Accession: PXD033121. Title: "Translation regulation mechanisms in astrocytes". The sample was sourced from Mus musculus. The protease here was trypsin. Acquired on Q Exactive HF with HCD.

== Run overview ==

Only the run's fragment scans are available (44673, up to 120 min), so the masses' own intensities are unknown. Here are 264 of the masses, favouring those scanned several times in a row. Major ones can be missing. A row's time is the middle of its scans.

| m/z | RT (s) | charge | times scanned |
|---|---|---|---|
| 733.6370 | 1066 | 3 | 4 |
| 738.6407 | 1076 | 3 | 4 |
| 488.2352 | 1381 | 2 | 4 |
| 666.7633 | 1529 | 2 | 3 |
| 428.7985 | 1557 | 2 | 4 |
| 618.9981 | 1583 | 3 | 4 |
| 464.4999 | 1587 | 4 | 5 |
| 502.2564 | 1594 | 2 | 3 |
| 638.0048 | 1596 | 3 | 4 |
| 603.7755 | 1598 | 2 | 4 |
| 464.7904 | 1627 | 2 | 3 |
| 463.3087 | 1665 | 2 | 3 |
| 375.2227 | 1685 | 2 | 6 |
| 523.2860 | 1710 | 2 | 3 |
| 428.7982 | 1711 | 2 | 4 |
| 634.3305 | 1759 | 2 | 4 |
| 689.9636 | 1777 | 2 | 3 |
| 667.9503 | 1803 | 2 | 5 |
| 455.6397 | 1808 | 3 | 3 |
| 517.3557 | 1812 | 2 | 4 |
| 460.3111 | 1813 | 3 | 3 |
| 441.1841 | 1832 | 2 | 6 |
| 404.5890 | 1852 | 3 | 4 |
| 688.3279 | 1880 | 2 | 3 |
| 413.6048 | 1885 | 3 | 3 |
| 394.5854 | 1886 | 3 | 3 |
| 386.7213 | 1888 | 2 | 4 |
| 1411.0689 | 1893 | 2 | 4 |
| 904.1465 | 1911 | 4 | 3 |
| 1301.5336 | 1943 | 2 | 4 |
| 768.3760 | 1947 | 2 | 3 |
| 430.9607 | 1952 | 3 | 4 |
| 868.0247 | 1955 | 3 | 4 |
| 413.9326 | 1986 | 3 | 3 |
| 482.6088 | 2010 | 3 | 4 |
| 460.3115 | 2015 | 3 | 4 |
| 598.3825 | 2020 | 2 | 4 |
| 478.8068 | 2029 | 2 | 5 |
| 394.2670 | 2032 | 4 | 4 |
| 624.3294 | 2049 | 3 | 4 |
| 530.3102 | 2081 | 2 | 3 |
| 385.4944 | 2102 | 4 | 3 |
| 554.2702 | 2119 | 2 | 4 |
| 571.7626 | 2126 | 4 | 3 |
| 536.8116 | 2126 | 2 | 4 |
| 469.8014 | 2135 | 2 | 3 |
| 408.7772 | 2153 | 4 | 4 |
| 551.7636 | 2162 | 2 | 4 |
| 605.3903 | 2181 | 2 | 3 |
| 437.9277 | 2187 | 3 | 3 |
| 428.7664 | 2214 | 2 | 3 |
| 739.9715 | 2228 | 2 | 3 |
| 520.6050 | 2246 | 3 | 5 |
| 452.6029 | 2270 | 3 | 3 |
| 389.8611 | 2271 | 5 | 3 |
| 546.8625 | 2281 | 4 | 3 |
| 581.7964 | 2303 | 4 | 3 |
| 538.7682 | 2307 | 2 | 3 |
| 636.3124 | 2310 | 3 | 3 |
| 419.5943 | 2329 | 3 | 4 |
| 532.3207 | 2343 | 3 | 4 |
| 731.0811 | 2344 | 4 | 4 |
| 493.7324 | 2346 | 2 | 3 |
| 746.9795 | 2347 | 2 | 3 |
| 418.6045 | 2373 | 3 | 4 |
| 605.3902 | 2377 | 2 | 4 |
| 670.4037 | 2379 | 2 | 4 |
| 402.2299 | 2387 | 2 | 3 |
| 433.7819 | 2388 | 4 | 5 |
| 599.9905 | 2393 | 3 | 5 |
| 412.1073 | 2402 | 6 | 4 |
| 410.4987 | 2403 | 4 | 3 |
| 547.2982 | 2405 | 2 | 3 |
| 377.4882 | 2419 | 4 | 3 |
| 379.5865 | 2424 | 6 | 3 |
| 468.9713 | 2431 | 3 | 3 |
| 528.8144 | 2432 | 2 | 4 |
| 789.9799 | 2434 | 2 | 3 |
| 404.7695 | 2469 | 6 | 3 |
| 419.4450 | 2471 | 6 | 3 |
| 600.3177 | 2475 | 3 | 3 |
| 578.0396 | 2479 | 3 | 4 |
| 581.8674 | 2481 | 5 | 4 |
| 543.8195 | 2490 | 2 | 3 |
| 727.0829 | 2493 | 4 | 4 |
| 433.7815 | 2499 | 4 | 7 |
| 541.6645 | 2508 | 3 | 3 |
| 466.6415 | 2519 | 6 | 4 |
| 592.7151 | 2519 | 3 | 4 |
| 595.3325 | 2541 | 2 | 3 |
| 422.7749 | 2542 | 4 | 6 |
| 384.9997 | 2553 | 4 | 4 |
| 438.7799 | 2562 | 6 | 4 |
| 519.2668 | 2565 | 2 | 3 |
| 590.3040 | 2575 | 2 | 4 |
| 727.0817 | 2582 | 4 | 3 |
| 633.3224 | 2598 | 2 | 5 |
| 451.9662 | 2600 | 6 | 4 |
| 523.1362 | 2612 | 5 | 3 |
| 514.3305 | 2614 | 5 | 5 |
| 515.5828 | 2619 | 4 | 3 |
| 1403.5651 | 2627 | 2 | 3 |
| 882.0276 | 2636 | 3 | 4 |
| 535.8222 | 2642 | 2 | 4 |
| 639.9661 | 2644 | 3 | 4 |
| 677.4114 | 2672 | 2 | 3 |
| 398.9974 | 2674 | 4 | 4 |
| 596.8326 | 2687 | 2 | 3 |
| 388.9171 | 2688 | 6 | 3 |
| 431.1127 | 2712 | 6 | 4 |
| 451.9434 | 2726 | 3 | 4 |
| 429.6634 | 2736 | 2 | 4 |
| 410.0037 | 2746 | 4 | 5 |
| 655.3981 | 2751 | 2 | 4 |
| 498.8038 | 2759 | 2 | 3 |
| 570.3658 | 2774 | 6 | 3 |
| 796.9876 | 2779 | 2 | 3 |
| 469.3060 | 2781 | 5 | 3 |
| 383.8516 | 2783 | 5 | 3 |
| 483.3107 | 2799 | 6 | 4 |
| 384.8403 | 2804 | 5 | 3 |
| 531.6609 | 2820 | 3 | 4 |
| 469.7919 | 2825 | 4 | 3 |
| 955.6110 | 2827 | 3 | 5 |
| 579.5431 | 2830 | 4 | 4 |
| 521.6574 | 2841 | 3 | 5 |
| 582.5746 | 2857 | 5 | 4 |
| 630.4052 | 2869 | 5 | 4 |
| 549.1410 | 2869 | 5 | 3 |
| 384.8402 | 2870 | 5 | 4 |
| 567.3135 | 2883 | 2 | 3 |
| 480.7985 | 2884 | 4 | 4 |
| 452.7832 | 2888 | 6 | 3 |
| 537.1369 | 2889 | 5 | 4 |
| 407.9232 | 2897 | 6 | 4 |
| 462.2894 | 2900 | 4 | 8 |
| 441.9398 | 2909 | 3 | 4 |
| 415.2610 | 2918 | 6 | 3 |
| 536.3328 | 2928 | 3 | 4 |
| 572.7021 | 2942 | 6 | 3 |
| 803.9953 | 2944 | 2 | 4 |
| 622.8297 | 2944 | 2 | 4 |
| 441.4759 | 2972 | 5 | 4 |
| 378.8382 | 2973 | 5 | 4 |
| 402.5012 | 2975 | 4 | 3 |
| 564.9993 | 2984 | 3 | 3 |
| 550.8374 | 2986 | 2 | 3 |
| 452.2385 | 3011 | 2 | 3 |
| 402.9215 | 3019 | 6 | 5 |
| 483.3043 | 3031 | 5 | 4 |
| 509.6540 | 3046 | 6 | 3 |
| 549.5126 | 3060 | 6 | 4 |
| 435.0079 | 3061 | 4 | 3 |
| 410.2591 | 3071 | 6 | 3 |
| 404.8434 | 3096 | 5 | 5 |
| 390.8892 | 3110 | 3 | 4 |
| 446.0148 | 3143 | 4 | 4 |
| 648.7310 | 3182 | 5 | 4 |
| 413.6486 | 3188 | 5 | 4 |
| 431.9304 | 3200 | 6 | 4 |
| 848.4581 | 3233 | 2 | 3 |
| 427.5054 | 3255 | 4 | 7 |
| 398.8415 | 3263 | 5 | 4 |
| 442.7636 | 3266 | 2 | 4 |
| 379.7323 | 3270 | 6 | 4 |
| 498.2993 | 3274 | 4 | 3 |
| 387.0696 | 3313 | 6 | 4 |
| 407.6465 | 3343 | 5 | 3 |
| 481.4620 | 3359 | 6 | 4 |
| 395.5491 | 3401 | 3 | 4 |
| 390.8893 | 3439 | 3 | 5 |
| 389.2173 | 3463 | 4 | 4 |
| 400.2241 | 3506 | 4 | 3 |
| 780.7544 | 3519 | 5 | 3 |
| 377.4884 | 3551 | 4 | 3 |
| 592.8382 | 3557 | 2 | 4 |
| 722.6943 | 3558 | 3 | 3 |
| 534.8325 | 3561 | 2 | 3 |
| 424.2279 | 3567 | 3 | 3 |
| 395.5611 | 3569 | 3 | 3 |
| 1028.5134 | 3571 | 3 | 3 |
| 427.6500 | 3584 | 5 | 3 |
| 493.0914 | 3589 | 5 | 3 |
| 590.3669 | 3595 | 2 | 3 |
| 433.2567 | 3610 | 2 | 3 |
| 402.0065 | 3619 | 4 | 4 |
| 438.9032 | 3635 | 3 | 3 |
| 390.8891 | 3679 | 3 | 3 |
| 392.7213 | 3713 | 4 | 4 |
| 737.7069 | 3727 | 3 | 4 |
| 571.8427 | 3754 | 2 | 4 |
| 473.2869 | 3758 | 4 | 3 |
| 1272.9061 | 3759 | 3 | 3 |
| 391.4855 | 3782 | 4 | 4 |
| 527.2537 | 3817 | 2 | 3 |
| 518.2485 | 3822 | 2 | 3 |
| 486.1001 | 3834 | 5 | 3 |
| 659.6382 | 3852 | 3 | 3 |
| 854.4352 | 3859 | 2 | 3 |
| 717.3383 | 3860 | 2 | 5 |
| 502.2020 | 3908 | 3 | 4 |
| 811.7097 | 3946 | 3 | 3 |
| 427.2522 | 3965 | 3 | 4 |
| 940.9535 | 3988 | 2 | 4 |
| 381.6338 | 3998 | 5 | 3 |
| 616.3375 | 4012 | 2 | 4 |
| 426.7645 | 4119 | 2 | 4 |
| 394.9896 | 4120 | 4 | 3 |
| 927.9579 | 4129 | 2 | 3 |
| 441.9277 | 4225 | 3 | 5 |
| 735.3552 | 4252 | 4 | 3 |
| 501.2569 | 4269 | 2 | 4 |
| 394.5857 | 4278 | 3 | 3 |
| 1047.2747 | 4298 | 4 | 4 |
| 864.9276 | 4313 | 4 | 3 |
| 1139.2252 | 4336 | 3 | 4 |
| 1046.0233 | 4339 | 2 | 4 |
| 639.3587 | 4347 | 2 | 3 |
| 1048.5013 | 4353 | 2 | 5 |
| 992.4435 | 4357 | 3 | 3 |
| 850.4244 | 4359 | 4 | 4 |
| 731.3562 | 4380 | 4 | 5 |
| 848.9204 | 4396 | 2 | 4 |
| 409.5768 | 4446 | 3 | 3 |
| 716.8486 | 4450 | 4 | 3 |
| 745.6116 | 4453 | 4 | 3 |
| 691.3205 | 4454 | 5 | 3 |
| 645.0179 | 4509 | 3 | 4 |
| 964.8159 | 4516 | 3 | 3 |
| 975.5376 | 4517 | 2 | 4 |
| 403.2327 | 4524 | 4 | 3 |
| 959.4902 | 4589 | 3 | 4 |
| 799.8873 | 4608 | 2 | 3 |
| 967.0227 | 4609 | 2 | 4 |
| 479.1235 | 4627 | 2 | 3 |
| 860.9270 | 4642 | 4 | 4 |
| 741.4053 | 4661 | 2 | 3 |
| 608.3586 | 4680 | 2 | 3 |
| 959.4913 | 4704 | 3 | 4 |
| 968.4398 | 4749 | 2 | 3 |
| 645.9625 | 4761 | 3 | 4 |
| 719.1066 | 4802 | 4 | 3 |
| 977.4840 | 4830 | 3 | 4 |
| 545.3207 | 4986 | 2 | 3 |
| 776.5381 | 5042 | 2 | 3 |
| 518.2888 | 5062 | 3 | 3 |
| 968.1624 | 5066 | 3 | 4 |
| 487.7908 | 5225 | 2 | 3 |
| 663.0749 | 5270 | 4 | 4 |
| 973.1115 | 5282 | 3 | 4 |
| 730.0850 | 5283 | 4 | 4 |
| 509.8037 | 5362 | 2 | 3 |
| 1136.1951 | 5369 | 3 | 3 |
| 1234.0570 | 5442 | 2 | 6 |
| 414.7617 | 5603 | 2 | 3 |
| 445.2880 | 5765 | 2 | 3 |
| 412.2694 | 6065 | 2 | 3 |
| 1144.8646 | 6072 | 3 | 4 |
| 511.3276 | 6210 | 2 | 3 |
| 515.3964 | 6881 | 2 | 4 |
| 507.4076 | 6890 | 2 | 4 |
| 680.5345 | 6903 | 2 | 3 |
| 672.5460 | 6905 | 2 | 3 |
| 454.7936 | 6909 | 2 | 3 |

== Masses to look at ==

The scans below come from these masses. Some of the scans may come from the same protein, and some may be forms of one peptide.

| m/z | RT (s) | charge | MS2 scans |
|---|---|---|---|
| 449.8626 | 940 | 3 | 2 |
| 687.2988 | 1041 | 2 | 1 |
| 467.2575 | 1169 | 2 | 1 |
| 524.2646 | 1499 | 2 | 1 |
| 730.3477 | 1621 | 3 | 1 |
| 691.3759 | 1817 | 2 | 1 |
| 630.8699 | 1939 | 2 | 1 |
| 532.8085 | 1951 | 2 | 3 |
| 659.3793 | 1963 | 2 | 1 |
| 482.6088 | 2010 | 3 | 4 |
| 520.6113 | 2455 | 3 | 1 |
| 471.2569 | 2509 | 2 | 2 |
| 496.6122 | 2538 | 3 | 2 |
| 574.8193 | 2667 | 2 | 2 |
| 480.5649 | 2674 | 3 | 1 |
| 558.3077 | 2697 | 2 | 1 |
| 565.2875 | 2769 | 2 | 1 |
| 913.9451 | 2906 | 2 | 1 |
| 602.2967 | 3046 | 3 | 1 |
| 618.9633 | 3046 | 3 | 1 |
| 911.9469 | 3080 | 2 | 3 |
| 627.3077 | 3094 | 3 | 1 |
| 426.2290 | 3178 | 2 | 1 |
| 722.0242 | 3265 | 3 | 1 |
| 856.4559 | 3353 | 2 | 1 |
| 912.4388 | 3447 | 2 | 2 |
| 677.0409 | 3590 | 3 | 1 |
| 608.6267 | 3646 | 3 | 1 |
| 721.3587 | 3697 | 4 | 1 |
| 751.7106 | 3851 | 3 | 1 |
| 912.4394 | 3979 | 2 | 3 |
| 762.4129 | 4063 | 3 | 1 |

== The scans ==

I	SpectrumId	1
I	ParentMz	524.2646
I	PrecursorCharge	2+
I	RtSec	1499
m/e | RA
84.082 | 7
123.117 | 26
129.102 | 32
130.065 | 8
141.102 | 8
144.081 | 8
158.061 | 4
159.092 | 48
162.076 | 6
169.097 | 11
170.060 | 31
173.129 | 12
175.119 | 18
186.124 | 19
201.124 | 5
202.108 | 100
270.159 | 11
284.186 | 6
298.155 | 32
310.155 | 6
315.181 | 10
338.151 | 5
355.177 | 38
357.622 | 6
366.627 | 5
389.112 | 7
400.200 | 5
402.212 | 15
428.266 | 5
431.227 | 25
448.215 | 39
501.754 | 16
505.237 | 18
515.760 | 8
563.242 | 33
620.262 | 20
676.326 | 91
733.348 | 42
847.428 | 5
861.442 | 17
ID: WKID[Carbamidomethyl]GSER
Confidence: low, 45%
Alternatives: WKIDGSE[Carbamidomethyl]R (very low, 30%)
Localization is not certain.
Interpreted peaks, assuming the first: 84.082 immonium K-NH3, 159.092 immonium W, 175.119 y1, 298.155 b2-NH3, 315.181 b2, 428.266 b3, 431.227 y7++, 448.215 y4, 620.262 y5, 733.348 y6, 861.442 y7

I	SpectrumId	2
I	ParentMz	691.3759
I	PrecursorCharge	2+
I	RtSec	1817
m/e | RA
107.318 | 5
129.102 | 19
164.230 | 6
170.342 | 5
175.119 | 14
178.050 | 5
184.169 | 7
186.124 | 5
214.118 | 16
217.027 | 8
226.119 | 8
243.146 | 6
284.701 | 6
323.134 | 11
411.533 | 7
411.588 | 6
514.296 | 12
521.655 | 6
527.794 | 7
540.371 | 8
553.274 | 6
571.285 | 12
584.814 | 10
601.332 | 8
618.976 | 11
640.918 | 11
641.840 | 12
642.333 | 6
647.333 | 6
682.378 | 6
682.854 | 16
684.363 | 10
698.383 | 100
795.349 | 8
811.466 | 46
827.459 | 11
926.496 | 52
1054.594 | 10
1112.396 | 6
ID: VNNKDLPSPIER
Confidence: high, 99%
Interpreted peaks: 175.119 y1, 186.124 a2, 214.118 b2, 243.146 internal NK, 514.296 y4, 527.794 y9++, 553.274 b5-H2O, 571.285 b5, 584.814 y10++, 601.332 y5, 641.840 y11++, 682.378 prec-H2O++, 682.854 prec-NH3++, 684.363 b6, 698.383 y6, 811.466 y7, 926.496 y8, 1054.594 y9

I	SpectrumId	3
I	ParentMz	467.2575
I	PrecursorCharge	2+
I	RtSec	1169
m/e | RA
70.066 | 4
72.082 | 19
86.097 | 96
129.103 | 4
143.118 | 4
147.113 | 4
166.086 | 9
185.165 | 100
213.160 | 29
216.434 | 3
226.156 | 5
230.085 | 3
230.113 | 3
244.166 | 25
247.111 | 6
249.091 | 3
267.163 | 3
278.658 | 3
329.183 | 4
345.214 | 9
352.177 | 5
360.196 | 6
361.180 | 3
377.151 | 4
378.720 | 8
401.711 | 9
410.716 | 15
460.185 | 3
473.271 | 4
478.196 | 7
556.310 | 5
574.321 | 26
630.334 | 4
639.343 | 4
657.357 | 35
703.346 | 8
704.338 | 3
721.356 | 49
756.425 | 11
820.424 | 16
ID: IVM[Oxidation]TQTPK
Confidence: high, 99%
Interpreted peaks: 70.066 immonium P, 72.082 immonium V, 86.097 immonium L/I, 129.103 y1-H2O, 147.113 y1, 185.165 a2, 213.160 b2, 226.156 y2-H2O, 230.113 internal TQ, 244.166 y2, 247.111 internal VM[Oxidation], 249.091 internal M[Oxidation]T, 278.658 y5-H2O++, 329.183 y6-CH4SO++, 345.214 y3, 352.177 y6-H2O++, 360.196 b3, 361.180 y6++, 377.151 internal M[Oxidation]TQ, 378.720 y7-CH4SO++, 401.711 y7-H2O++, 410.716 y7++, 473.271 y4, 478.196 internal M[Oxidation]TQT, 556.310 y5-H2O, 574.321 y5, 657.357 y6-CH4SO, 703.346 y6-H2O, 721.356 y6, 756.425 y7-CH4SO, 820.424 y7

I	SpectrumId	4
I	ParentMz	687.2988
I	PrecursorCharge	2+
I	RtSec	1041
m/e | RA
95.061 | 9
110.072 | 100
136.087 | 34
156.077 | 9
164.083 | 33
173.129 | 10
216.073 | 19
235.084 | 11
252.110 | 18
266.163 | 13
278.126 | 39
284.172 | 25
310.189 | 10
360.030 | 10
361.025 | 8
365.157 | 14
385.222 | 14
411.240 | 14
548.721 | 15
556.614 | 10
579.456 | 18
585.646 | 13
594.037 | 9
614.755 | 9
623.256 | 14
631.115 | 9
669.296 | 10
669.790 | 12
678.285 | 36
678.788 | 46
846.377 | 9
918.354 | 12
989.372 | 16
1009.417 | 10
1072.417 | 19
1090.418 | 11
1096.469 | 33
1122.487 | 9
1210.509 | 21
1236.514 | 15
ID: [Delta:H(2)C(2)]-HNSYTC[Carbamidomethyl]EATHK
Confidence: fairly high, 85%
Interpreted peaks: 110.072 immonium H, 136.087 a1, 164.083 b1, 266.163 y2-H2O, 278.126 b2, 284.172 y2, 365.157 b3, 385.222 y3, 678.285 prec-H2O++, 678.788 prec-NH3++, 846.377 y7, 918.354 b7, 989.372 b8, 1072.417 b9-H2O, 1090.418 b9, 1096.469 y9, 1210.509 y10

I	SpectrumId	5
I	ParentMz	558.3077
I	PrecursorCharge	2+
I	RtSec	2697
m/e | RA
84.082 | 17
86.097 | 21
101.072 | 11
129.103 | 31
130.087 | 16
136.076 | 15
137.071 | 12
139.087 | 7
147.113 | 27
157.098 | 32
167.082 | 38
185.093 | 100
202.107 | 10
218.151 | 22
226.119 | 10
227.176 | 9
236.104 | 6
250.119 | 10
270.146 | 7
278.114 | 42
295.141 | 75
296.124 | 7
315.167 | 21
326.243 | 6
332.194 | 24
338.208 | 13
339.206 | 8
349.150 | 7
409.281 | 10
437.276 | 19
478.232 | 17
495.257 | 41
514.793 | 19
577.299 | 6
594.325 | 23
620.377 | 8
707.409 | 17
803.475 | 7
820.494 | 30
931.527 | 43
ID: SPQ[Ammonia-loss]LLVYNAK
Confidence: medium, 75%
Interpreted peaks: 84.082 immonium K-NH3, 86.097 immonium L/I, 129.103 y1-H2O, 130.087 y1-NH3, 136.076 immonium Y, 147.113 y1, 157.098 a2, 167.082 b2-H2O, 185.093 b2, 218.151 y2, 227.176 internal LL, 278.114 b3-H2O, 296.124 b3, 315.167 y3-NH3, 326.243 internal LLV, 332.194 y3, 338.208 internal Q[Ammonia-loss]LL, 349.150 internal YNA, 437.276 internal Q[Ammonia-loss]LLV, 478.232 y4-NH3, 495.257 y4, 514.793 y9++, 577.299 y5-NH3, 594.325 y5, 707.409 y6, 803.475 y7-NH3, 820.494 y7, 931.527 y8

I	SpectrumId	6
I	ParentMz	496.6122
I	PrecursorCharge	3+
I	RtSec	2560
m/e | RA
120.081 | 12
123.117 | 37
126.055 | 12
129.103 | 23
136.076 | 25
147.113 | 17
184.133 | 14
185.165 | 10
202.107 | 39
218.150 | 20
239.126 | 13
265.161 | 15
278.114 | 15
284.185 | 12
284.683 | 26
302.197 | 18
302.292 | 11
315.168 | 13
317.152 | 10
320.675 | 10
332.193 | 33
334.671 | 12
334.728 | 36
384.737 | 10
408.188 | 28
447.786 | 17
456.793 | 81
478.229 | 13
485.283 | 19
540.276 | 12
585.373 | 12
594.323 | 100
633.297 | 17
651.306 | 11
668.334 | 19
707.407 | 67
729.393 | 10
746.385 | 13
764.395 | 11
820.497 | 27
ID: [Acetyl]-QGKSPQLLVYNAK
Confidence: fairly high, 90%
Interpreted peaks: 129.103 y1-H2O, 136.076 immonium Y, 147.113 y1, 218.150 y2, 278.114 internal YN, 315.168 y3-NH3, 332.193 y3, 334.671 b6++, 478.229 y4-NH3, 540.276 b5, 594.323 y5, 651.306 b6-NH3, 668.334 b6, 707.407 y6, 764.395 b7-NH3, 820.497 y7

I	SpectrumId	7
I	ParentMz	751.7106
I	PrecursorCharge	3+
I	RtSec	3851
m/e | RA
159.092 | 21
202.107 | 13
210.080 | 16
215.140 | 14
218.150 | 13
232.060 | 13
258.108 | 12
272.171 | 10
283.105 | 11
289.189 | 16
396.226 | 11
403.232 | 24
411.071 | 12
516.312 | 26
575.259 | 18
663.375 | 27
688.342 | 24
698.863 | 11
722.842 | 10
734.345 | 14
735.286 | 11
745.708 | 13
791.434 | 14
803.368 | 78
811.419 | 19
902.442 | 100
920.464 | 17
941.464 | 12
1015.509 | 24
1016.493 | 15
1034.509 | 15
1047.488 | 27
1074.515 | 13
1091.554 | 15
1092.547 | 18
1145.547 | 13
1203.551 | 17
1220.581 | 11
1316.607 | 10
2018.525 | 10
ID: AVATGKMDENQFVAVTSTNAAK
Confidence: medium, 75%
Interpreted peaks: 218.150 y2, 289.189 y3, 396.226 y8++, 403.232 y4, 722.842 b14-H2O++, 745.708 prec-H2O+++, 791.434 y8, 1091.554 y21++, 1145.547 b11

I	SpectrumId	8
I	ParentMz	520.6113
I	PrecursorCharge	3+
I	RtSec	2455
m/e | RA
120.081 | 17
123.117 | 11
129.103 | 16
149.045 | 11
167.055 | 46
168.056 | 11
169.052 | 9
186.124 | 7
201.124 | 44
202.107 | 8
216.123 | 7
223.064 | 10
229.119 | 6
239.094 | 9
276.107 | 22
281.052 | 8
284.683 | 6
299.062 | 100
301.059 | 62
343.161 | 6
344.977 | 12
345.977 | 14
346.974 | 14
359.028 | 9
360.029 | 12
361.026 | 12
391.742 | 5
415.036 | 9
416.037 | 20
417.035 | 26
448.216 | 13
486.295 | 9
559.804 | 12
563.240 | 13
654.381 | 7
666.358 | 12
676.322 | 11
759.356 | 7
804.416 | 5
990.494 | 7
ID: DINVKWKIDGSER
Confidence: high, 99%
Interpreted peaks: 201.124 a2, 229.119 b2, 343.161 b3, 448.216 y4, 559.804 y9++, 563.240 y5, 666.358 y11++, 676.322 y6, 804.416 y7, 990.494 y8

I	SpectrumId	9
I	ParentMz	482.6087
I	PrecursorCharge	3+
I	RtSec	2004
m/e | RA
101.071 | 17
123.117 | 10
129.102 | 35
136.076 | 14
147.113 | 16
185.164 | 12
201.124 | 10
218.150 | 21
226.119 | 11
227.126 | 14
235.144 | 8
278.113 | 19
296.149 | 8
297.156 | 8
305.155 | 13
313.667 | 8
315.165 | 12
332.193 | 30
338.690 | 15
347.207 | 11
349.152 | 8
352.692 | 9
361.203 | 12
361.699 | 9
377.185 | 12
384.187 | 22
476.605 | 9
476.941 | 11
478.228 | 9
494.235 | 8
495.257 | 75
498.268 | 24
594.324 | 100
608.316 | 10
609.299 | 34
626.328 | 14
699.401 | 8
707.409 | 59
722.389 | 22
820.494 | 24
Compared with scan 6, the neutral mass is about 42.01 Da lighter. The peaks in common include scan 6's y1, y2, y3, y5, y6 and y7. Moved by the same mass, divided by the ion's charge: that scan's b5 to 498.268, b6 to 626.328, b6++ to 313.667.
ID: QGKSPQLLVYNAK
Confidence: high, 99%
Interpreted peaks: 101.071 a1, 129.102 y1-H2O, 136.076 immonium Y, 147.113 y1, 201.124 y2-NH3, 218.150 y2, 226.119 internal PQ, 278.113 internal YN, 297.156 b3-NH3, 305.155 b6-NH3++, 313.667 b6++, 315.165 y3-NH3, 332.193 y3, 349.152 internal YNA, 361.203 b7-H2O++, 361.699 b7-NH3++, 377.185 internal VYN, 384.187 b4-NH3, 476.605 prec-H2O+++, 476.941 prec-H2O+++ iso1, 478.228 y4-NH3, 495.257 y4, 498.268 b5, 594.324 y5, 608.316 b6-H2O, 609.299 b6-NH3, 626.328 b6, 707.409 y6, 722.389 b7-NH3, 820.494 y7

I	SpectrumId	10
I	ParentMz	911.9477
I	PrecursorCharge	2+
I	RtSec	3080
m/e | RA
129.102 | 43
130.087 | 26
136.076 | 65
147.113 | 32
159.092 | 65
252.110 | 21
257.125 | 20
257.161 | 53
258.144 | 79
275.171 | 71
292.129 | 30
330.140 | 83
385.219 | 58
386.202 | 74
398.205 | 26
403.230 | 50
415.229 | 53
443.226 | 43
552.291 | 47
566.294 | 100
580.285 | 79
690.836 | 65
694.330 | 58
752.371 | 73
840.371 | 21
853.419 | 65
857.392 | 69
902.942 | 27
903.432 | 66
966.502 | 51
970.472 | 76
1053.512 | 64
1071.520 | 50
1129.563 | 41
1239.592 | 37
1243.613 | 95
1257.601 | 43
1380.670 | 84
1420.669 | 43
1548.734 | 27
ID: ASGNIHNYLTWYQQK
Confidence: high, 99%
Interpreted peaks: 129.102 y1-H2O, 130.087 y1-NH3, 136.076 immonium Y, 147.113 y1, 159.092 immonium W, 252.110 internal HN, 257.125 internal QQ, 257.161 y2-H2O, 258.144 y2-NH3, 275.171 y2, 292.129 internal YQ, 330.140 b4, 385.219 y3-H2O, 386.202 y3-NH3, 403.230 y3, 415.229 a5, 443.226 b5, 552.291 a6, 566.294 y4, 580.285 b6, 690.836 y10++, 694.330 b7, 752.371 y5, 840.371 b8-NH3, 853.419 y6, 857.392 b8, 902.942 prec-H2O++, 903.432 prec-NH3++, 966.502 y7, 970.472 b9, 1053.512 b10-H2O, 1071.520 b10, 1129.563 y8, 1239.592 b11-H2O, 1243.613 y9, 1257.601 b11, 1380.670 y10, 1420.669 b12, 1548.734 b13

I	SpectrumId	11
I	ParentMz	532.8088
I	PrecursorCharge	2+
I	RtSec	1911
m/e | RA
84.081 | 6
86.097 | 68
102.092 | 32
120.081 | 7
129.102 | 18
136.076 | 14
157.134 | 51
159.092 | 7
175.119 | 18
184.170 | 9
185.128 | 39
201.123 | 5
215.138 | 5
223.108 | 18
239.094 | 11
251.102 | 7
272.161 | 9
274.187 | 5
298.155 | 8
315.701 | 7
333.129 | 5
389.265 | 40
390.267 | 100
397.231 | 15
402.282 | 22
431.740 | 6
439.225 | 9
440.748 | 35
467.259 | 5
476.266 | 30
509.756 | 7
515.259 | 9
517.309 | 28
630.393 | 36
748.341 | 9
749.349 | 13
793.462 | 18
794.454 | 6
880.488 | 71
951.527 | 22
ID: LASYLDKVR
Confidence: high, 99%
Interpreted peaks: 84.081 immonium K-NH3, 86.097 immonium L/I, 136.076 immonium Y, 157.134 a2, 175.119 y1, 185.128 b2, 223.108 internal SY-CO, 251.102 internal SY, 272.161 b3, 274.187 y2, 315.701 y5++, 397.231 y6++, 402.282 y3, 431.740 y7-H2O++, 440.748 y7++, 467.259 y8-H2O++, 476.266 y8++, 517.309 y4, 630.393 y5, 793.462 y6, 880.488 y7, 951.527 y8

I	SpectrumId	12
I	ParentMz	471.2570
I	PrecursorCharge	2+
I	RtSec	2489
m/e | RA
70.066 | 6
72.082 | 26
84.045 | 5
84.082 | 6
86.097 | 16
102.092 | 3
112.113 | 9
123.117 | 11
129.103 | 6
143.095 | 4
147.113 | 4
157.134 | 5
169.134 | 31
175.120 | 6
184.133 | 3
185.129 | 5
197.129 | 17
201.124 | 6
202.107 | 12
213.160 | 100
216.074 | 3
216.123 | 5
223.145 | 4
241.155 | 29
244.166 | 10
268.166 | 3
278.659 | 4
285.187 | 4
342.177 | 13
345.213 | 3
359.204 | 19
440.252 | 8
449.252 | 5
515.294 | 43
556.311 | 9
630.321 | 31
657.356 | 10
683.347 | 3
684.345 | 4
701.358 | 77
ID: [Delta:H(2)C(2)]-TLADGVPSR
Confidence: medium, 75%
Interpreted peaks: 70.066 immonium P, 72.082 immonium V, 86.097 immonium L/I, 157.134 internal LA-CO, 169.134 internal VP-CO, 175.120 y1, 185.129 internal LA, 197.129 internal VP, 213.160 a2, 223.145 b2-H2O, 241.155 b2, 342.177 y3-NH3, 359.204 y3, 515.294 y5, 630.321 y6, 683.347 y7-H2O, 701.358 y7

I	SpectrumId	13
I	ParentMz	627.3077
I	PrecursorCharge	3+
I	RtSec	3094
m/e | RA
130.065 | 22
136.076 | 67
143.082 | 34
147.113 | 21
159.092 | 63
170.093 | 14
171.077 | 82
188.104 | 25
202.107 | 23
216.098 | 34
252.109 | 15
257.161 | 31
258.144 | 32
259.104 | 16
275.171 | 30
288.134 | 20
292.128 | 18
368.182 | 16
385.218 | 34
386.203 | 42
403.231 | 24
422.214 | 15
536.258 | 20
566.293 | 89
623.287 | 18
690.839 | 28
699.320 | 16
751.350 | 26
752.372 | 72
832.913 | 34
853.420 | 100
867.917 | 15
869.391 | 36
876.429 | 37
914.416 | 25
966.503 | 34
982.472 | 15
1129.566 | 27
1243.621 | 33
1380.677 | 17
Compared with scan 10, this peptide measures about 57.02 Da heavier. Recurring here: scan 10's y4, y5, y6, y7, y8, y9, y10 and y10++. Moved by the same mass: scan 10's b7 to 751.350, b8 to 914.416.
ID: [Carbamidomethyl]-ASGNIHNYLTWYQQK
Confidence: medium, 80%
Interpreted peaks: 136.076 immonium Y, 147.113 y1, 159.092 immonium W, 188.104 a2, 216.098 b2, 252.109 internal HN, 257.161 y2-H2O, 258.144 y2-NH3, 259.104 internal SGN, 275.171 y2, 288.134 internal TW, 292.128 internal YQ, 385.218 y3-H2O, 386.203 y3-NH3, 403.231 y3, 422.214 internal GNIH, 566.293 y4, 690.839 y10++, 751.350 b7, 752.372 y5, 832.913 y13++, 853.420 y6, 867.917 y14-NH3++, 876.429 y14++, 914.416 b8, 966.503 y7, 1129.566 y8, 1243.621 y9, 1380.677 y10

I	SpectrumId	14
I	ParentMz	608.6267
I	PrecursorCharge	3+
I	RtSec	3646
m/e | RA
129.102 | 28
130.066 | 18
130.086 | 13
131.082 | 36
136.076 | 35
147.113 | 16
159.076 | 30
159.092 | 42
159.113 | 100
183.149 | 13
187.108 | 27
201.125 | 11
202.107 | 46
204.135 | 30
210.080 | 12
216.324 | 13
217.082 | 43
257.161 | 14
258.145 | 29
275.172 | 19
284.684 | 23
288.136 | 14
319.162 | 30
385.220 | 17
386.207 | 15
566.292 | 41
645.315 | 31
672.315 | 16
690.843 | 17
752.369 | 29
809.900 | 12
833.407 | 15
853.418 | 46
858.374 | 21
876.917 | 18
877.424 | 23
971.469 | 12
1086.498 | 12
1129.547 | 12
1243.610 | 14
Relative to scan 10, the neutral mass is about 0.98 Da heavier. Shared peaks include that scan's y1, y2, y4, y5, y6, y8, y9 and y10++. Shifted by that mass: that scan's b8 to 858.374, b9 to 971.469.
ID: ASGN[Deamidated]IHNYLTWYQQK
Confidence: fairly high, 95%
Interpreted peaks: 129.102 y1-H2O, 130.086 y1-NH3, 131.082 a2, 136.076 immonium Y, 147.113 y1, 159.076 b2, 159.092 immonium W, 257.161 y2-H2O, 258.145 y2-NH3, 275.172 y2, 288.136 internal TW, 385.220 y3-H2O, 386.207 y3-NH3, 566.292 y4, 690.843 y10++, 752.369 y5, 833.407 y13++, 853.418 y6, 858.374 b8, 876.917 y14++, 877.424 y14++ iso1, 971.469 b9, 1129.547 y8, 1243.610 y9

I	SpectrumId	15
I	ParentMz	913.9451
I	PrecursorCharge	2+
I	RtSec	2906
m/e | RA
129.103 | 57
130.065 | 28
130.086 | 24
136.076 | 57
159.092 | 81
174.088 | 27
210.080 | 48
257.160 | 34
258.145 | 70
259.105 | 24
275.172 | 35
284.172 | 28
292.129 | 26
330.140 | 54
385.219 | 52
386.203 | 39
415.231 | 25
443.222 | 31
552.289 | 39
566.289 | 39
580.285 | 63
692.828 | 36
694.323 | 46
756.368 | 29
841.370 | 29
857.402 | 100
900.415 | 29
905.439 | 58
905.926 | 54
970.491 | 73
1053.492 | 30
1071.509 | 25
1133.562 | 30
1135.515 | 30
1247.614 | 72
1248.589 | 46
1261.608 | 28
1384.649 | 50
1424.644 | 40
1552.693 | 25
Against scan 10, this peptide measures about 3.99 Da heavier. Recurring here: scan 10's b5, b6, b7, b8, b9, b10, y2 and y4. Shifted by that mass: scan 10's b11 to 1261.608, b12 to 1424.644, y5 to 756.368, y8 to 1133.562, y9 to 1247.614.
ID: ASGNIHNYLTW[Trp->Kynurenin]YQQK
Confidence: fairly high, 90%
Interpreted peaks: 129.103 y1-H2O, 130.086 y1-NH3, 136.076 immonium Y, 159.092 immonium W, 257.160 y2-H2O, 258.145 y2-NH3, 259.105 internal SGN, 275.172 y2, 292.129 internal TW[Trp->Kynurenin], 330.140 b4, 385.219 y3-H2O, 386.203 y3-NH3, 415.231 a5, 443.222 b5, 552.289 a6, 566.289 y4, 580.285 b6, 692.828 y10++, 694.323 b7, 756.368 y5, 857.402 b8, 905.439 prec-NH3++, 970.491 b9, 1053.492 b10-H2O, 1071.509 b10, 1133.562 y8, 1247.614 y9, 1261.608 b11, 1384.649 y10, 1424.644 b12, 1552.693 b13

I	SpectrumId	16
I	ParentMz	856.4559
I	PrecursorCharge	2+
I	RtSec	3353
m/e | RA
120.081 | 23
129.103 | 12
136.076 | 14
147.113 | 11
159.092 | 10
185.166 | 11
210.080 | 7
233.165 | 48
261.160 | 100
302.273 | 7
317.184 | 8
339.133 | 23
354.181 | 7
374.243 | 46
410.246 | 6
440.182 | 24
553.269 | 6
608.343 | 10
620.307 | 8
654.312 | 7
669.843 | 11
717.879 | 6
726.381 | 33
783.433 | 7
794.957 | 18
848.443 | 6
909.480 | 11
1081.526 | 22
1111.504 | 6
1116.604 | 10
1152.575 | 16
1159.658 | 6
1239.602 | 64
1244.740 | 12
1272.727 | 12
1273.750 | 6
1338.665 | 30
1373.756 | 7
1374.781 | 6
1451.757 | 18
ID: LFAKYGEPGEVFINK
Confidence: medium, 75%
Interpreted peaks: 120.081 immonium F, 129.103 y1-H2O, 136.076 immonium Y, 147.113 y1, 233.165 a2, 261.160 b2, 374.243 y3, 669.843 b12++, 717.879 b13-NH3++, 726.381 b13++, 1338.665 b12, 1451.757 b13

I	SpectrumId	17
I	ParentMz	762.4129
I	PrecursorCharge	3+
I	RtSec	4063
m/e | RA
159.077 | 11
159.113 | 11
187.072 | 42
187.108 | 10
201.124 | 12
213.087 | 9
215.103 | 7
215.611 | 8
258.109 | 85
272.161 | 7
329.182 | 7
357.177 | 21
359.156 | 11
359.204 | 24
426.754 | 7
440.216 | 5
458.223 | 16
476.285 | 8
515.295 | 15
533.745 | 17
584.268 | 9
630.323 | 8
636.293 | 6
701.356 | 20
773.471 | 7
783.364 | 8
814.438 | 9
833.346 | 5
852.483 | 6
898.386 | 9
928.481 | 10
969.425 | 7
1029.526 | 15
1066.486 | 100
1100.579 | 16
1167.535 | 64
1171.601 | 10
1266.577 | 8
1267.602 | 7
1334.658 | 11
ID: QGKSPQLLVYAATNLADGVPSR
Confidence: high, 99%
Interpreted peaks: 329.182 internal TNL, 357.177 internal LADG, 359.204 y3, 426.754 b8++, 476.285 b9++, 515.295 y5, 630.323 y6, 701.356 y7, 814.438 y8, 852.483 b8, 928.481 y9, 1029.526 y10, 1100.579 y11, 1171.601 y12, 1334.658 y13

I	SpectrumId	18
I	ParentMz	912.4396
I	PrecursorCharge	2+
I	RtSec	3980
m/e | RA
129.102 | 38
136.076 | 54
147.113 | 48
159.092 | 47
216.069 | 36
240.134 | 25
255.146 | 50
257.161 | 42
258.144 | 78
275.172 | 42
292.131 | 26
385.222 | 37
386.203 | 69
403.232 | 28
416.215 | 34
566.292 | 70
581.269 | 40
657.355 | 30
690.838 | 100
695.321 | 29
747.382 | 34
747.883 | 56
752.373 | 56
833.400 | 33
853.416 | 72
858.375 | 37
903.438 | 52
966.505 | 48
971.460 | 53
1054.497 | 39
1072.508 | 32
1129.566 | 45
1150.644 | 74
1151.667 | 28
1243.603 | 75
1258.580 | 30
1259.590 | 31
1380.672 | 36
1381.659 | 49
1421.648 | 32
Same neutral mass as scan 14, at another charge, but 6 min later. The peaks in common include that scan's y2, y4, y5, y6, y8, y9, y10++ and y13++.
ID: ASGN[Deamidated]IHNYLTWYQQK
Confidence: high, 98%
Interpreted peaks: 129.102 y1-H2O, 136.076 immonium Y, 147.113 y1, 159.092 immonium W, 257.161 y2-H2O, 258.144 y2-NH3, 275.172 y2, 292.131 internal YQ, 385.222 y3-H2O, 386.203 y3-NH3, 403.232 y3, 566.292 y4, 581.269 b6, 690.838 y10++, 747.382 y11++, 747.883 y11++ iso1, 752.373 y5, 833.400 y13++, 853.416 y6, 858.375 b8, 903.438 prec-H2O++, 966.505 y7, 971.460 b9, 1054.497 b10-H2O, 1072.508 b10, 1129.566 y8, 1243.603 y9, 1258.580 b11, 1259.590 b11 iso1, 1380.672 y10, 1421.648 b12

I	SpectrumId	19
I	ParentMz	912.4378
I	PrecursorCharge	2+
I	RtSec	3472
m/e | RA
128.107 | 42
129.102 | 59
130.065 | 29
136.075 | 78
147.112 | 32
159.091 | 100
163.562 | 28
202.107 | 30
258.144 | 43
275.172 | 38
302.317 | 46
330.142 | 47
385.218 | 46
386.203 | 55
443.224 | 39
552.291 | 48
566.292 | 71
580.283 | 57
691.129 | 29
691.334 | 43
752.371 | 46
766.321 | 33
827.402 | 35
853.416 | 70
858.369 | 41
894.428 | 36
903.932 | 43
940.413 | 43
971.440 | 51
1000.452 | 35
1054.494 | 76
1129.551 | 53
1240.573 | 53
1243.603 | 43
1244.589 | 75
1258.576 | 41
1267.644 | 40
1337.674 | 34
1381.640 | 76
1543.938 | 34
Same neutral mass as scan 14, at another charge, but 3 min earlier. A modification may sit on another residue here, which would move the fragments between the two sites. The peaks in common include scan 14's b8, y1, y2, y4, y5, y6 and y8.
ID: ASGNIHN[Deamidated]YLTWYQQK
Confidence: high, 98%
Interpreted peaks: 129.102 y1-H2O, 136.075 immonium Y, 147.112 y1, 159.091 immonium W, 258.144 y2-NH3, 275.172 y2, 330.142 b4, 385.218 y3-H2O, 386.203 y3-NH3, 443.224 b5, 566.292 y4, 580.283 b6, 691.334 y10++, 752.371 y5, 853.416 y6, 858.369 b8, 903.932 prec-NH3++, 971.440 b9, 1054.494 b10-H2O, 1129.551 y8, 1240.573 b11-H2O, 1244.589 y9, 1258.576 b11, 1381.640 y10

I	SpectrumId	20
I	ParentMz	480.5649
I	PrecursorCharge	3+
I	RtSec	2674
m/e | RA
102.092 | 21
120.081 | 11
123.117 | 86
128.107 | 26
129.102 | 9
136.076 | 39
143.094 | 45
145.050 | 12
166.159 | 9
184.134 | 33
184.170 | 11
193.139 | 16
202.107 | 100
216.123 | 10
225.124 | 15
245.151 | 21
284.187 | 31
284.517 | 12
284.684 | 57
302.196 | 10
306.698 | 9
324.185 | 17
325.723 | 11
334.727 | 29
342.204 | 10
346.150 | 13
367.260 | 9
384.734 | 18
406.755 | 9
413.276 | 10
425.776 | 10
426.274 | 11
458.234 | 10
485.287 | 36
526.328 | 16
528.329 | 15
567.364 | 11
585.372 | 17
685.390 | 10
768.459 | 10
ID: [Acetyl]-ISVYYNEASSHK
Confidence: very low, 35%
Interpreted peaks: 128.107 a1, 129.102 y1-H2O, 136.076 immonium Y, 225.124 b2-H2O, 342.204 b3, 458.234 y4

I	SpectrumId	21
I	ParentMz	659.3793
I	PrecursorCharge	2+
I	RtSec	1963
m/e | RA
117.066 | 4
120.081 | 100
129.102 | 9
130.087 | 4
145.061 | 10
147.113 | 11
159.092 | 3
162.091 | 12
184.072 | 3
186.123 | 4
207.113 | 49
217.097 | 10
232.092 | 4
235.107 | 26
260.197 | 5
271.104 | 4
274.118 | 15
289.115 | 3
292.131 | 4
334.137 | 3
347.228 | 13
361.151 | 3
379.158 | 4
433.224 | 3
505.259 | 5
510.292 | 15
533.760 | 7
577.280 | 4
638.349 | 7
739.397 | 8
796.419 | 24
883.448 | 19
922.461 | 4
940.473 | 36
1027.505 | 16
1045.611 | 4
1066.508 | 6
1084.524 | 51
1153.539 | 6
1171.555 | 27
ID: GKSPQLLVYNAK
Confidence: very low, 30%
Interpreted peaks: 129.102 y1-H2O, 130.087 y1-NH3, 147.113 y1, 186.123 b2, 1045.611 y9

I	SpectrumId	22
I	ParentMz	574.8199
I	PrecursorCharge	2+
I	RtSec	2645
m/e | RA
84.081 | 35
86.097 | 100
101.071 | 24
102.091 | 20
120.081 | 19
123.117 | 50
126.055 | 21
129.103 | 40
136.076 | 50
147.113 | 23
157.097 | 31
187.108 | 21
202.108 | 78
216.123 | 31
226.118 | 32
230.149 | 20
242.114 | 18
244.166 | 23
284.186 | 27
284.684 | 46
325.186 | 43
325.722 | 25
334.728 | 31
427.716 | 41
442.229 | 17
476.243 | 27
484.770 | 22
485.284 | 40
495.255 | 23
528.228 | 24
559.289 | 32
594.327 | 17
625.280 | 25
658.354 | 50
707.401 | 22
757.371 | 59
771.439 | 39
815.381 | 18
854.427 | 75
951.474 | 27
ID: SP[Oxidation]QLLVYNAK
Confidence: very low, 35%
Interpreted peaks: 84.081 immonium K-NH3, 86.097 immonium L/I, 101.071 immonium Q, 129.103 y1-H2O, 136.076 immonium Y, 147.113 y1, 442.229 b4, 495.255 y4, 594.327 y5, 707.401 y6

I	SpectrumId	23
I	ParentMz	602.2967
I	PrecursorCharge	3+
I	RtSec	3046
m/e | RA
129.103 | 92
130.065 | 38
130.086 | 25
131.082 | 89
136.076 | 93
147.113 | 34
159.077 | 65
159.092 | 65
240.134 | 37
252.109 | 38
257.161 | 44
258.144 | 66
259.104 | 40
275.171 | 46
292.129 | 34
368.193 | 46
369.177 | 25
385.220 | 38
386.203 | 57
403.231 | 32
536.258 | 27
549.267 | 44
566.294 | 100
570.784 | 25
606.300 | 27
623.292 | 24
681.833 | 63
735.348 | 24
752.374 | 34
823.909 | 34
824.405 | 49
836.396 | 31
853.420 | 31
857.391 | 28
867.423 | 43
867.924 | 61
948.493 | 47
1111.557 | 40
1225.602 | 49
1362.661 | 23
ID: no peptide assigned

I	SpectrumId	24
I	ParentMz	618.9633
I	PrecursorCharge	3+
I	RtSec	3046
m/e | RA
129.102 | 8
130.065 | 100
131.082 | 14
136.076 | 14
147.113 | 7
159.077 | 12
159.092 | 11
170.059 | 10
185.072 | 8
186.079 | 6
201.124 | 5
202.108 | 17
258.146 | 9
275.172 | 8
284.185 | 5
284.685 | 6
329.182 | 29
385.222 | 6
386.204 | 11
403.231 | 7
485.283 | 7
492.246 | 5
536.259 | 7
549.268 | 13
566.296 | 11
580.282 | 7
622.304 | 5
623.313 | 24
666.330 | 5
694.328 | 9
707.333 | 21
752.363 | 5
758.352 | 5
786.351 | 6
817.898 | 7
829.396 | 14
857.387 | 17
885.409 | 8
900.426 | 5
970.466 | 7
Relative to scan 10, the neutral mass is about 31.99 Da heavier. Recurring here: scan 10's b6, b7, b8, b9, y1, y2, y3 and y4. Shifted by that mass: that scan's y6 to 885.409.
ID: ASGNIHNYLTW[Dioxidation]YQQK
Confidence: medium, 80%
Interpreted peaks: 129.102 y1-H2O, 131.082 a2, 136.076 immonium Y, 147.113 y1, 159.077 b2, 159.092 immonium W, 258.146 y2-NH3, 275.172 y2, 385.222 y3-H2O, 386.204 y3-NH3, 403.231 y3, 492.246 internal NYLT, 536.259 b10++, 549.268 y4-NH3, 566.296 y4, 580.282 b6, 666.330 a7, 694.328 b7, 829.396 a8, 857.387 b8, 885.409 y6, 970.466 b9

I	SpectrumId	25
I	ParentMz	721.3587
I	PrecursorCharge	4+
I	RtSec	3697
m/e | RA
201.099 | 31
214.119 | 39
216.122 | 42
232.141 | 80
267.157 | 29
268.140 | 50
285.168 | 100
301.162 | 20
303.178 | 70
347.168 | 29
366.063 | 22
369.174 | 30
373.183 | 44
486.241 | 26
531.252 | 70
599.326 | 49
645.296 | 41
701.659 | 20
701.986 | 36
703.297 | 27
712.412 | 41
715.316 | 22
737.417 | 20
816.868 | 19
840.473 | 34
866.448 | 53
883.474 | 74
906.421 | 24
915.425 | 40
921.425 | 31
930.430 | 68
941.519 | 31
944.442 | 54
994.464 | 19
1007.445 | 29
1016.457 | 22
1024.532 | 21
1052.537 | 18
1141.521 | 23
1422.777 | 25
ID: QRPGQGLEWIGYINPGNGYINYNEK at M+2
Confidence: low, 55%
Interpreted peaks: 267.157 b2-H2O, 268.140 b2-NH3, 285.168 b2, 737.417 b7, 866.448 b8, 906.421 y16-NH3++, 1024.532 a9, 1052.537 b9

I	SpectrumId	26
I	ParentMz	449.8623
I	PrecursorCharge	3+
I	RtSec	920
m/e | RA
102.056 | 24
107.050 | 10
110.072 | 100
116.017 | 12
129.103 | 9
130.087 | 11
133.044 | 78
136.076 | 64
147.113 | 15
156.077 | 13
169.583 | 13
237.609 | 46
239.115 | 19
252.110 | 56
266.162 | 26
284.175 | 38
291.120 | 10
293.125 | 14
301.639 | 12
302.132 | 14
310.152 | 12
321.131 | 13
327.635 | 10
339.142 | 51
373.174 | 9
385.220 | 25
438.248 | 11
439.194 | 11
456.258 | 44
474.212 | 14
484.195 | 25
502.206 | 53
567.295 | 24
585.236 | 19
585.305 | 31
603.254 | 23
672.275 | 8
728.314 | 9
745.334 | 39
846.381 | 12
Relative to scan 4, the neutral mass is about 26.02 Da lighter. The peaks in common include scan 4's y2, y3 and y7. Moved by the same mass: scan 4's b2 to 252.110, b3 to 339.142.
ID: HNSYTC[Carbamidomethyl]EATHK
Confidence: high, 99%
Interpreted peaks: 102.056 immonium E, 110.072 immonium H, 129.103 y1-H2O, 130.087 y1-NH3, 133.044 immonium C(cam), 136.076 immonium Y, 147.113 y1, 239.115 internal TH, 252.110 b2, 266.162 y2-H2O, 284.175 y2, 293.125 b5-H2O++, 302.132 b5++, 310.152 internal ATH, 321.131 b3-H2O, 339.142 b3, 373.174 y6++, 385.220 y3, 438.248 y4-H2O, 439.194 internal EATH, 456.258 y4, 474.212 a4, 484.195 b4-H2O, 502.206 b4, 567.295 y5-H2O, 585.305 y5, 603.254 b5, 745.334 y6, 846.381 y7

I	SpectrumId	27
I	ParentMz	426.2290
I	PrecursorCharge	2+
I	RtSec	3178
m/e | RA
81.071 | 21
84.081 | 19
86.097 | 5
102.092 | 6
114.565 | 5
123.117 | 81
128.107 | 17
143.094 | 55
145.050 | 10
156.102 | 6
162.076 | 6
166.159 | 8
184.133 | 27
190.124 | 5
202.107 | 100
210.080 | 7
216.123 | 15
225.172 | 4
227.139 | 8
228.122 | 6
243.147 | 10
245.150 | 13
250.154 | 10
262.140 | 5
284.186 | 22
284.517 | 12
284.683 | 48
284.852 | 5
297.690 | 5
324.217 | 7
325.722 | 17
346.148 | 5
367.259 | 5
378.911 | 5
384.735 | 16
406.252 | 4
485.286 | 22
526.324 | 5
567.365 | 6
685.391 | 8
ID: no confident match

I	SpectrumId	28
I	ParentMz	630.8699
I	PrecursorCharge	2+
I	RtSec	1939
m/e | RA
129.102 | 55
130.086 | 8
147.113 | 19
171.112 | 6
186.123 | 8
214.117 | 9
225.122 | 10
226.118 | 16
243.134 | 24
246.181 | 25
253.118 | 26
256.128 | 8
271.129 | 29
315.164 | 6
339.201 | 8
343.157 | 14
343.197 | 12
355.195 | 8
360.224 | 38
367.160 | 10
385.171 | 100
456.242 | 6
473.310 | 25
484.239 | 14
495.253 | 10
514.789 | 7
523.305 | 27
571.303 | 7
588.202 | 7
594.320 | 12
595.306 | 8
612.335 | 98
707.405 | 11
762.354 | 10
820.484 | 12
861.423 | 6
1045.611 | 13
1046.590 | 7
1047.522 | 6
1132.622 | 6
Compared with scan 9, this peptide measures about 185.08 Da lighter. The peaks in common include scan 9's y1, y4, y5, y6 and y7.
ID: KSPQLLVYNAK
Confidence: high, 99%
Interpreted peaks: 129.102 y1-H2O, 130.086 y1-NH3, 147.113 y1, 315.164 y3-NH3, 495.253 y4, 514.789 y9-NH3++, 523.305 y9++, 594.320 y5, 707.405 y6, 820.484 y7, 1045.611 y9, 1132.622 y10

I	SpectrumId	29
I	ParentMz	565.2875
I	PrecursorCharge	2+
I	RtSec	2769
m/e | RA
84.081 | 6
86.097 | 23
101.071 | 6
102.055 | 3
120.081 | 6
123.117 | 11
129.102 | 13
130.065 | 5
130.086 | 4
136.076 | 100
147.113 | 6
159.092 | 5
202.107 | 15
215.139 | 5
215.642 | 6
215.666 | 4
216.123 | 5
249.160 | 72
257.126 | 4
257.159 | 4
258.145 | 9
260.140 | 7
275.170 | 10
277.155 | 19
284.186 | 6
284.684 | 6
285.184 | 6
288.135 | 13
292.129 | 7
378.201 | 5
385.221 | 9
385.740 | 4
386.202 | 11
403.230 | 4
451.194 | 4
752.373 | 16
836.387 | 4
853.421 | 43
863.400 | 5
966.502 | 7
Relative to scan 10, this peptide measures about 693.32 Da lighter. Recurring here: scan 10's y1, y2, y3, y5, y6 and y7. Shifted by that mass: that scan's b9 to 277.155 (b2 here), b10 to 378.201 (b3 here).
ID: YLTWYQQK
Confidence: high, 99%
Interpreted peaks: 84.081 immonium K-NH3, 86.097 immonium L/I, 101.071 immonium Q, 129.102 y1-H2O, 130.086 y1-NH3, 136.076 immonium Y, 147.113 y1, 159.092 immonium W, 215.139 internal LT, 249.160 a2, 257.126 internal QQ, 257.159 y2-H2O, 258.145 y2-NH3, 260.140 internal TW-CO, 275.170 y2, 277.155 b2, 288.135 internal TW, 292.129 internal YQ, 378.201 b3, 385.221 y3-H2O, 386.202 y3-NH3, 403.230 y3, 451.194 internal TWY, 752.373 y5, 836.387 y6-NH3, 853.421 y6, 966.502 y7

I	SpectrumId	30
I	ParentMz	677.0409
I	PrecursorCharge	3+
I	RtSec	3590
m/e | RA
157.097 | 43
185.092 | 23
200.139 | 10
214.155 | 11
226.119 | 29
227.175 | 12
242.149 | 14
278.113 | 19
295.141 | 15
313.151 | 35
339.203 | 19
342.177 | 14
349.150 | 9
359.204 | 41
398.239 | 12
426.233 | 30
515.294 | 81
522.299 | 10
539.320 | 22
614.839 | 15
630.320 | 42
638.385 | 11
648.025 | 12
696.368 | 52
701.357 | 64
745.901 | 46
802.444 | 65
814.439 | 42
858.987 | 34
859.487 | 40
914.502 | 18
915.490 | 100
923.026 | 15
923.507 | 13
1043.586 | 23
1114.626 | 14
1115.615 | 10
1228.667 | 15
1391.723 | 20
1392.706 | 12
ID: SPQLLVYNAKTLADGVPSR
Confidence: high, 99%
Interpreted peaks: 157.097 a2, 185.092 b2, 200.139 internal AK, 214.155 internal QL-CO, 226.119 internal PQ, 227.175 internal LL, 242.149 internal QL, 278.113 internal YN, 295.141 b3-H2O, 313.151 b3, 339.203 internal PQL, 342.177 y3-NH3, 349.150 internal YNA, 359.204 y3, 398.239 a4, 426.233 b4, 515.294 y5, 522.299 y10++, 539.320 b5, 614.839 y12++, 630.320 y6, 638.385 b6, 696.368 y13++, 701.357 y7, 745.901 y14++, 802.444 y15++, 814.439 y8, 858.987 y16++, 859.487 y16++ iso1, 914.502 y17-NH3++, 915.490 b8, 1043.586 y10, 1114.626 b10, 1228.667 y12, 1391.723 y13

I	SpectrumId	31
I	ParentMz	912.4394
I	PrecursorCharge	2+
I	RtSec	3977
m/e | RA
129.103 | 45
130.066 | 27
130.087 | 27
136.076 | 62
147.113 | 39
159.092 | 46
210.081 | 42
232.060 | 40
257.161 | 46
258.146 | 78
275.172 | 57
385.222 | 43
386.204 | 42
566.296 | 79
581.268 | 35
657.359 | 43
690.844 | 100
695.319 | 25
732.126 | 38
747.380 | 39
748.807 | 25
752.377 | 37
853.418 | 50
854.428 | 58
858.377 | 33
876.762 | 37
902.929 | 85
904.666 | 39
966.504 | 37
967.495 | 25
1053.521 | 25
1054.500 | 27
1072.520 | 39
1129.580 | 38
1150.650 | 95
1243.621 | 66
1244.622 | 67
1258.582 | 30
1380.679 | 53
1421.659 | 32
The same precursor as scan 18 and at about the same time. The peaks in common include scan 18's y5, y6, y7, y8, y9, y10, y10++ and y11++.
ID: ASGN[Deamidated]IHNYLTWYQQK
Confidence: fairly high, 95%
Interpreted peaks: 129.103 y1-H2O, 130.087 y1-NH3, 136.076 immonium Y, 147.113 y1, 159.092 immonium W, 257.161 y2-H2O, 258.146 y2-NH3, 275.172 y2, 385.222 y3-H2O, 386.204 y3-NH3, 566.296 y4, 581.268 b6, 690.844 y10++, 695.319 b7, 747.380 y11++, 752.377 y5, 853.418 y6, 858.377 b8, 966.504 y7, 1054.500 b10-H2O, 1072.520 b10, 1129.580 y8, 1243.621 y9, 1244.622 y9 iso1, 1258.582 b11, 1380.679 y10, 1421.659 b12

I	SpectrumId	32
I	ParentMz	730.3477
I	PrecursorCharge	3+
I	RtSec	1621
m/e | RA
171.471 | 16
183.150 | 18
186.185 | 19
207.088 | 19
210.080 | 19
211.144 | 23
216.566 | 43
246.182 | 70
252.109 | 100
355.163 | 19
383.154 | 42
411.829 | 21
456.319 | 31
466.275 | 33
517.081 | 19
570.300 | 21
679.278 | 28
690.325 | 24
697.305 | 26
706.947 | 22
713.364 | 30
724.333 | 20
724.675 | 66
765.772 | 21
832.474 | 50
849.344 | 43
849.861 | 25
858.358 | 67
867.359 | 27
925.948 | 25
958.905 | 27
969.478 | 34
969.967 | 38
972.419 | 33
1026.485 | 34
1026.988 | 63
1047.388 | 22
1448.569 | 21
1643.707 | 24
ID: HNSYTC[Carbamidomethyl]EATHK[Formyl]TSTSPIVK
Confidence: very low, 25%
Alternatives: HNSYTC[Carbamidomethyl]EAT[Formyl]HKTSTSPIVK (very low, 5%); HNSYT[Formyl]C[Carbamidomethyl]EATHKTSTSPIVK (very low, 5%)
Localization is not certain.
Interpreted peaks, assuming the first: 183.150 internal PI-CO, 211.144 internal PI, 246.182 y2, 252.109 b2, 456.319 y4, 679.278 b11++, 724.333 prec-H2O+++, 724.675 prec-NH3+++, 832.474 y8, 858.358 b15-H2O++, 867.359 b15++, 925.948 y16++, 969.478 y17++, 972.419 b17++, 1026.485 y18++, 1026.988 y18++ iso1, 1047.388 b9-NH3

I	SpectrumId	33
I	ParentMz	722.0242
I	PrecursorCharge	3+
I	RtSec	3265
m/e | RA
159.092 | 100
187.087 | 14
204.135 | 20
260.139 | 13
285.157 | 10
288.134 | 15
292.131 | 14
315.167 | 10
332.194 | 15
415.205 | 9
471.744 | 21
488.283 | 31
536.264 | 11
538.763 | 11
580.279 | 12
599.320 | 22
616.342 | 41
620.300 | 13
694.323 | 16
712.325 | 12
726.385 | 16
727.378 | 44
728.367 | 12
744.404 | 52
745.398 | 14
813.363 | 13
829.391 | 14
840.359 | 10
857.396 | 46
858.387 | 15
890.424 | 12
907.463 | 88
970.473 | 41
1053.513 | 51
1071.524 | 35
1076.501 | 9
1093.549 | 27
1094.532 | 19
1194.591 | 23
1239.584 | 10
Relative to scan 10, the neutral mass is about 341.17 Da heavier. The peaks in common include scan 10's b6, b7, b8, b9 and b10. Shifted by that mass: that scan's y1 to 488.283 (y4 here), y2 to 616.342 (y5 here), y3 to 744.404 (y6 here), y4 to 907.463 (y7 here), y5 to 1093.549 (y8 here).
ID: ASGNIHNYLTWYQQKQGR
Confidence: fairly high, 90%
Interpreted peaks: 159.092 immonium W, 260.139 internal TW-CO, 288.134 internal TW, 488.283 y4, 536.264 b10++, 538.763 y8-NH3++, 580.279 b6, 599.320 y5-NH3, 616.342 y5, 620.300 b11-H2O++, 694.323 b7, 727.378 y6-NH3, 744.404 y6, 829.391 a8, 840.359 b8-NH3, 857.396 b8, 907.463 y7, 970.473 b9, 1053.513 b10-H2O, 1071.524 b10, 1076.501 y8-NH3, 1093.549 y8, 1194.591 y9, 1239.584 b11-H2O

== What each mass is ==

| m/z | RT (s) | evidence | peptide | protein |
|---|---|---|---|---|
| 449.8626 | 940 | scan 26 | HNSYTC[Carbamidomethyl]EATHK | LC protein (A0A0C6EL31) |
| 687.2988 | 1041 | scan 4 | [Delta:H(2)C(2)]-HNSYTC[Carbamidomethyl]EATHK | LC protein (A0A0C6EL31) |
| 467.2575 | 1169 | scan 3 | IVM[Oxidation]TQTPK | a variant or close relative of LC protein (A0A0C6EL31) |
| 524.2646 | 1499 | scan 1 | WKID[Carbamidomethyl]GSER (only a guess) | LC protein (A0A0C6EL31), if the peptide is right |
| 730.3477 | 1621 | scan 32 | HNSYTC[Carbamidomethyl]EATHK[Formyl]TSTSPIVK (only a guess) | LC protein (A0A0C6EL31), if the peptide is right |
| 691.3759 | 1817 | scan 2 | VNNKDLPSPIER | Ighg |
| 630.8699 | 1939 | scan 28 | KSPQLLVYNAK | a variant or close relative of LC protein (A0A0C6EL31) |
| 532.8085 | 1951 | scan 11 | LASYLDKVR | KRT10 of Homo sapiens (or a close relative), a contaminant |
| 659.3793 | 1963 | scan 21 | GKSPQLLVYNAK (only a guess) | a variant or close relative of LC protein (A0A0C6EL31), if the peptide is right |
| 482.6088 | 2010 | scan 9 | QGKSPQLLVYNAK | a variant or close relative of LC protein (A0A0C6EL31) |
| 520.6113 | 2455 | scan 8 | DINVKWKIDGSER | LC protein (A0A0C6EL31) |
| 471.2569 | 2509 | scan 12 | [Delta:H(2)C(2)]-TLADGVPSR (uncertain) | LC protein (A0A0C6EL31), if the peptide is right |
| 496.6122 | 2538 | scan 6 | [Acetyl]-QGKSPQLLVYNAK | a variant or close relative of LC protein (A0A0C6EL31) |
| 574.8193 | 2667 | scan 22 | SP[Oxidation]QLLVYNAK (only a guess) | a variant or close relative of LC protein (A0A0C6EL31), if the peptide is right |
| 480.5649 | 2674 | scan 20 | [Acetyl]-ISVYYNEASSHK (only a guess) | Tubb3, if the peptide is right |
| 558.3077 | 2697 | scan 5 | SPQ[Ammonia-loss]LLVYNAK (uncertain) | a variant or close relative of LC protein (A0A0C6EL31), if the peptide is right |
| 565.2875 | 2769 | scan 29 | YLTWYQQK | LC protein (A0A0C6EL31) |
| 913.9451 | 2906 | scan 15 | ASGNIHNYLTW[Trp->Kynurenin]YQQK | LC protein (A0A0C6EL31) |
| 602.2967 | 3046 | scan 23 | unknown | - |
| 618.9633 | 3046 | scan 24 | ASGNIHNYLTW[Dioxidation]YQQK (uncertain) | LC protein (A0A0C6EL31), if the peptide is right |
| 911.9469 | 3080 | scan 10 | ASGNIHNYLTWYQQK | LC protein (A0A0C6EL31) |
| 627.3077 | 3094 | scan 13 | [Carbamidomethyl]-ASGNIHNYLTWYQQK (uncertain) | LC protein (A0A0C6EL31), if the peptide is right |
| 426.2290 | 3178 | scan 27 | unknown | - |
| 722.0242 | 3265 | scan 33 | ASGNIHNYLTWYQQKQGR | LC protein (A0A0C6EL31) |
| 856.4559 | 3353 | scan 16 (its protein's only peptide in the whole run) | LFAKYGEPGEVFINK (uncertain) | Sfpq, if the peptide is right (rests on one peptide) |
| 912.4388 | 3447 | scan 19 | ASGNIHN[Deamidated]YLTWYQQK | LC protein (A0A0C6EL31) |
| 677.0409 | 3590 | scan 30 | SPQLLVYNAKTLADGVPSR | a variant or close relative of LC protein (A0A0C6EL31) |
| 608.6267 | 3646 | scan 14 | ASGN[Deamidated]IHNYLTWYQQK | LC protein (A0A0C6EL31) |
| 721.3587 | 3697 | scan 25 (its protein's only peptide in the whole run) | QRPGQGLEWIGYINPGNGYINYNEK at M+2 (uncertain) | Ig heavy chain V region 93G7 (P01746), if the peptide is right (rests on one peptide) |
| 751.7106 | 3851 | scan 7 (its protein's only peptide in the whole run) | AVATGKMDENQFVAVTSTNAAK (uncertain) | Crmp1 (or a close relative), if the peptide is right (rests on one peptide) |
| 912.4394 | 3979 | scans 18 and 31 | ASGN[Deamidated]IHNYLTWYQQK | LC protein (A0A0C6EL31) |
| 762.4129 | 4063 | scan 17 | QGKSPQLLVYAATNLADGVPSR | a variant or close relative of LC protein (A0A0C6EL31) |

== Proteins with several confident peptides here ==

- Scans 3, 4, 6, 8, 9, 10, 14, 15, 17, 18, 19, 26, 28, 29, 30, 31 and 33: 10 peptides of LC protein (LC, A0A0C6EL31) or of its close relatives. Scans 1, 5, 12, 13, 21, 22, 24 and 32 may belong here too.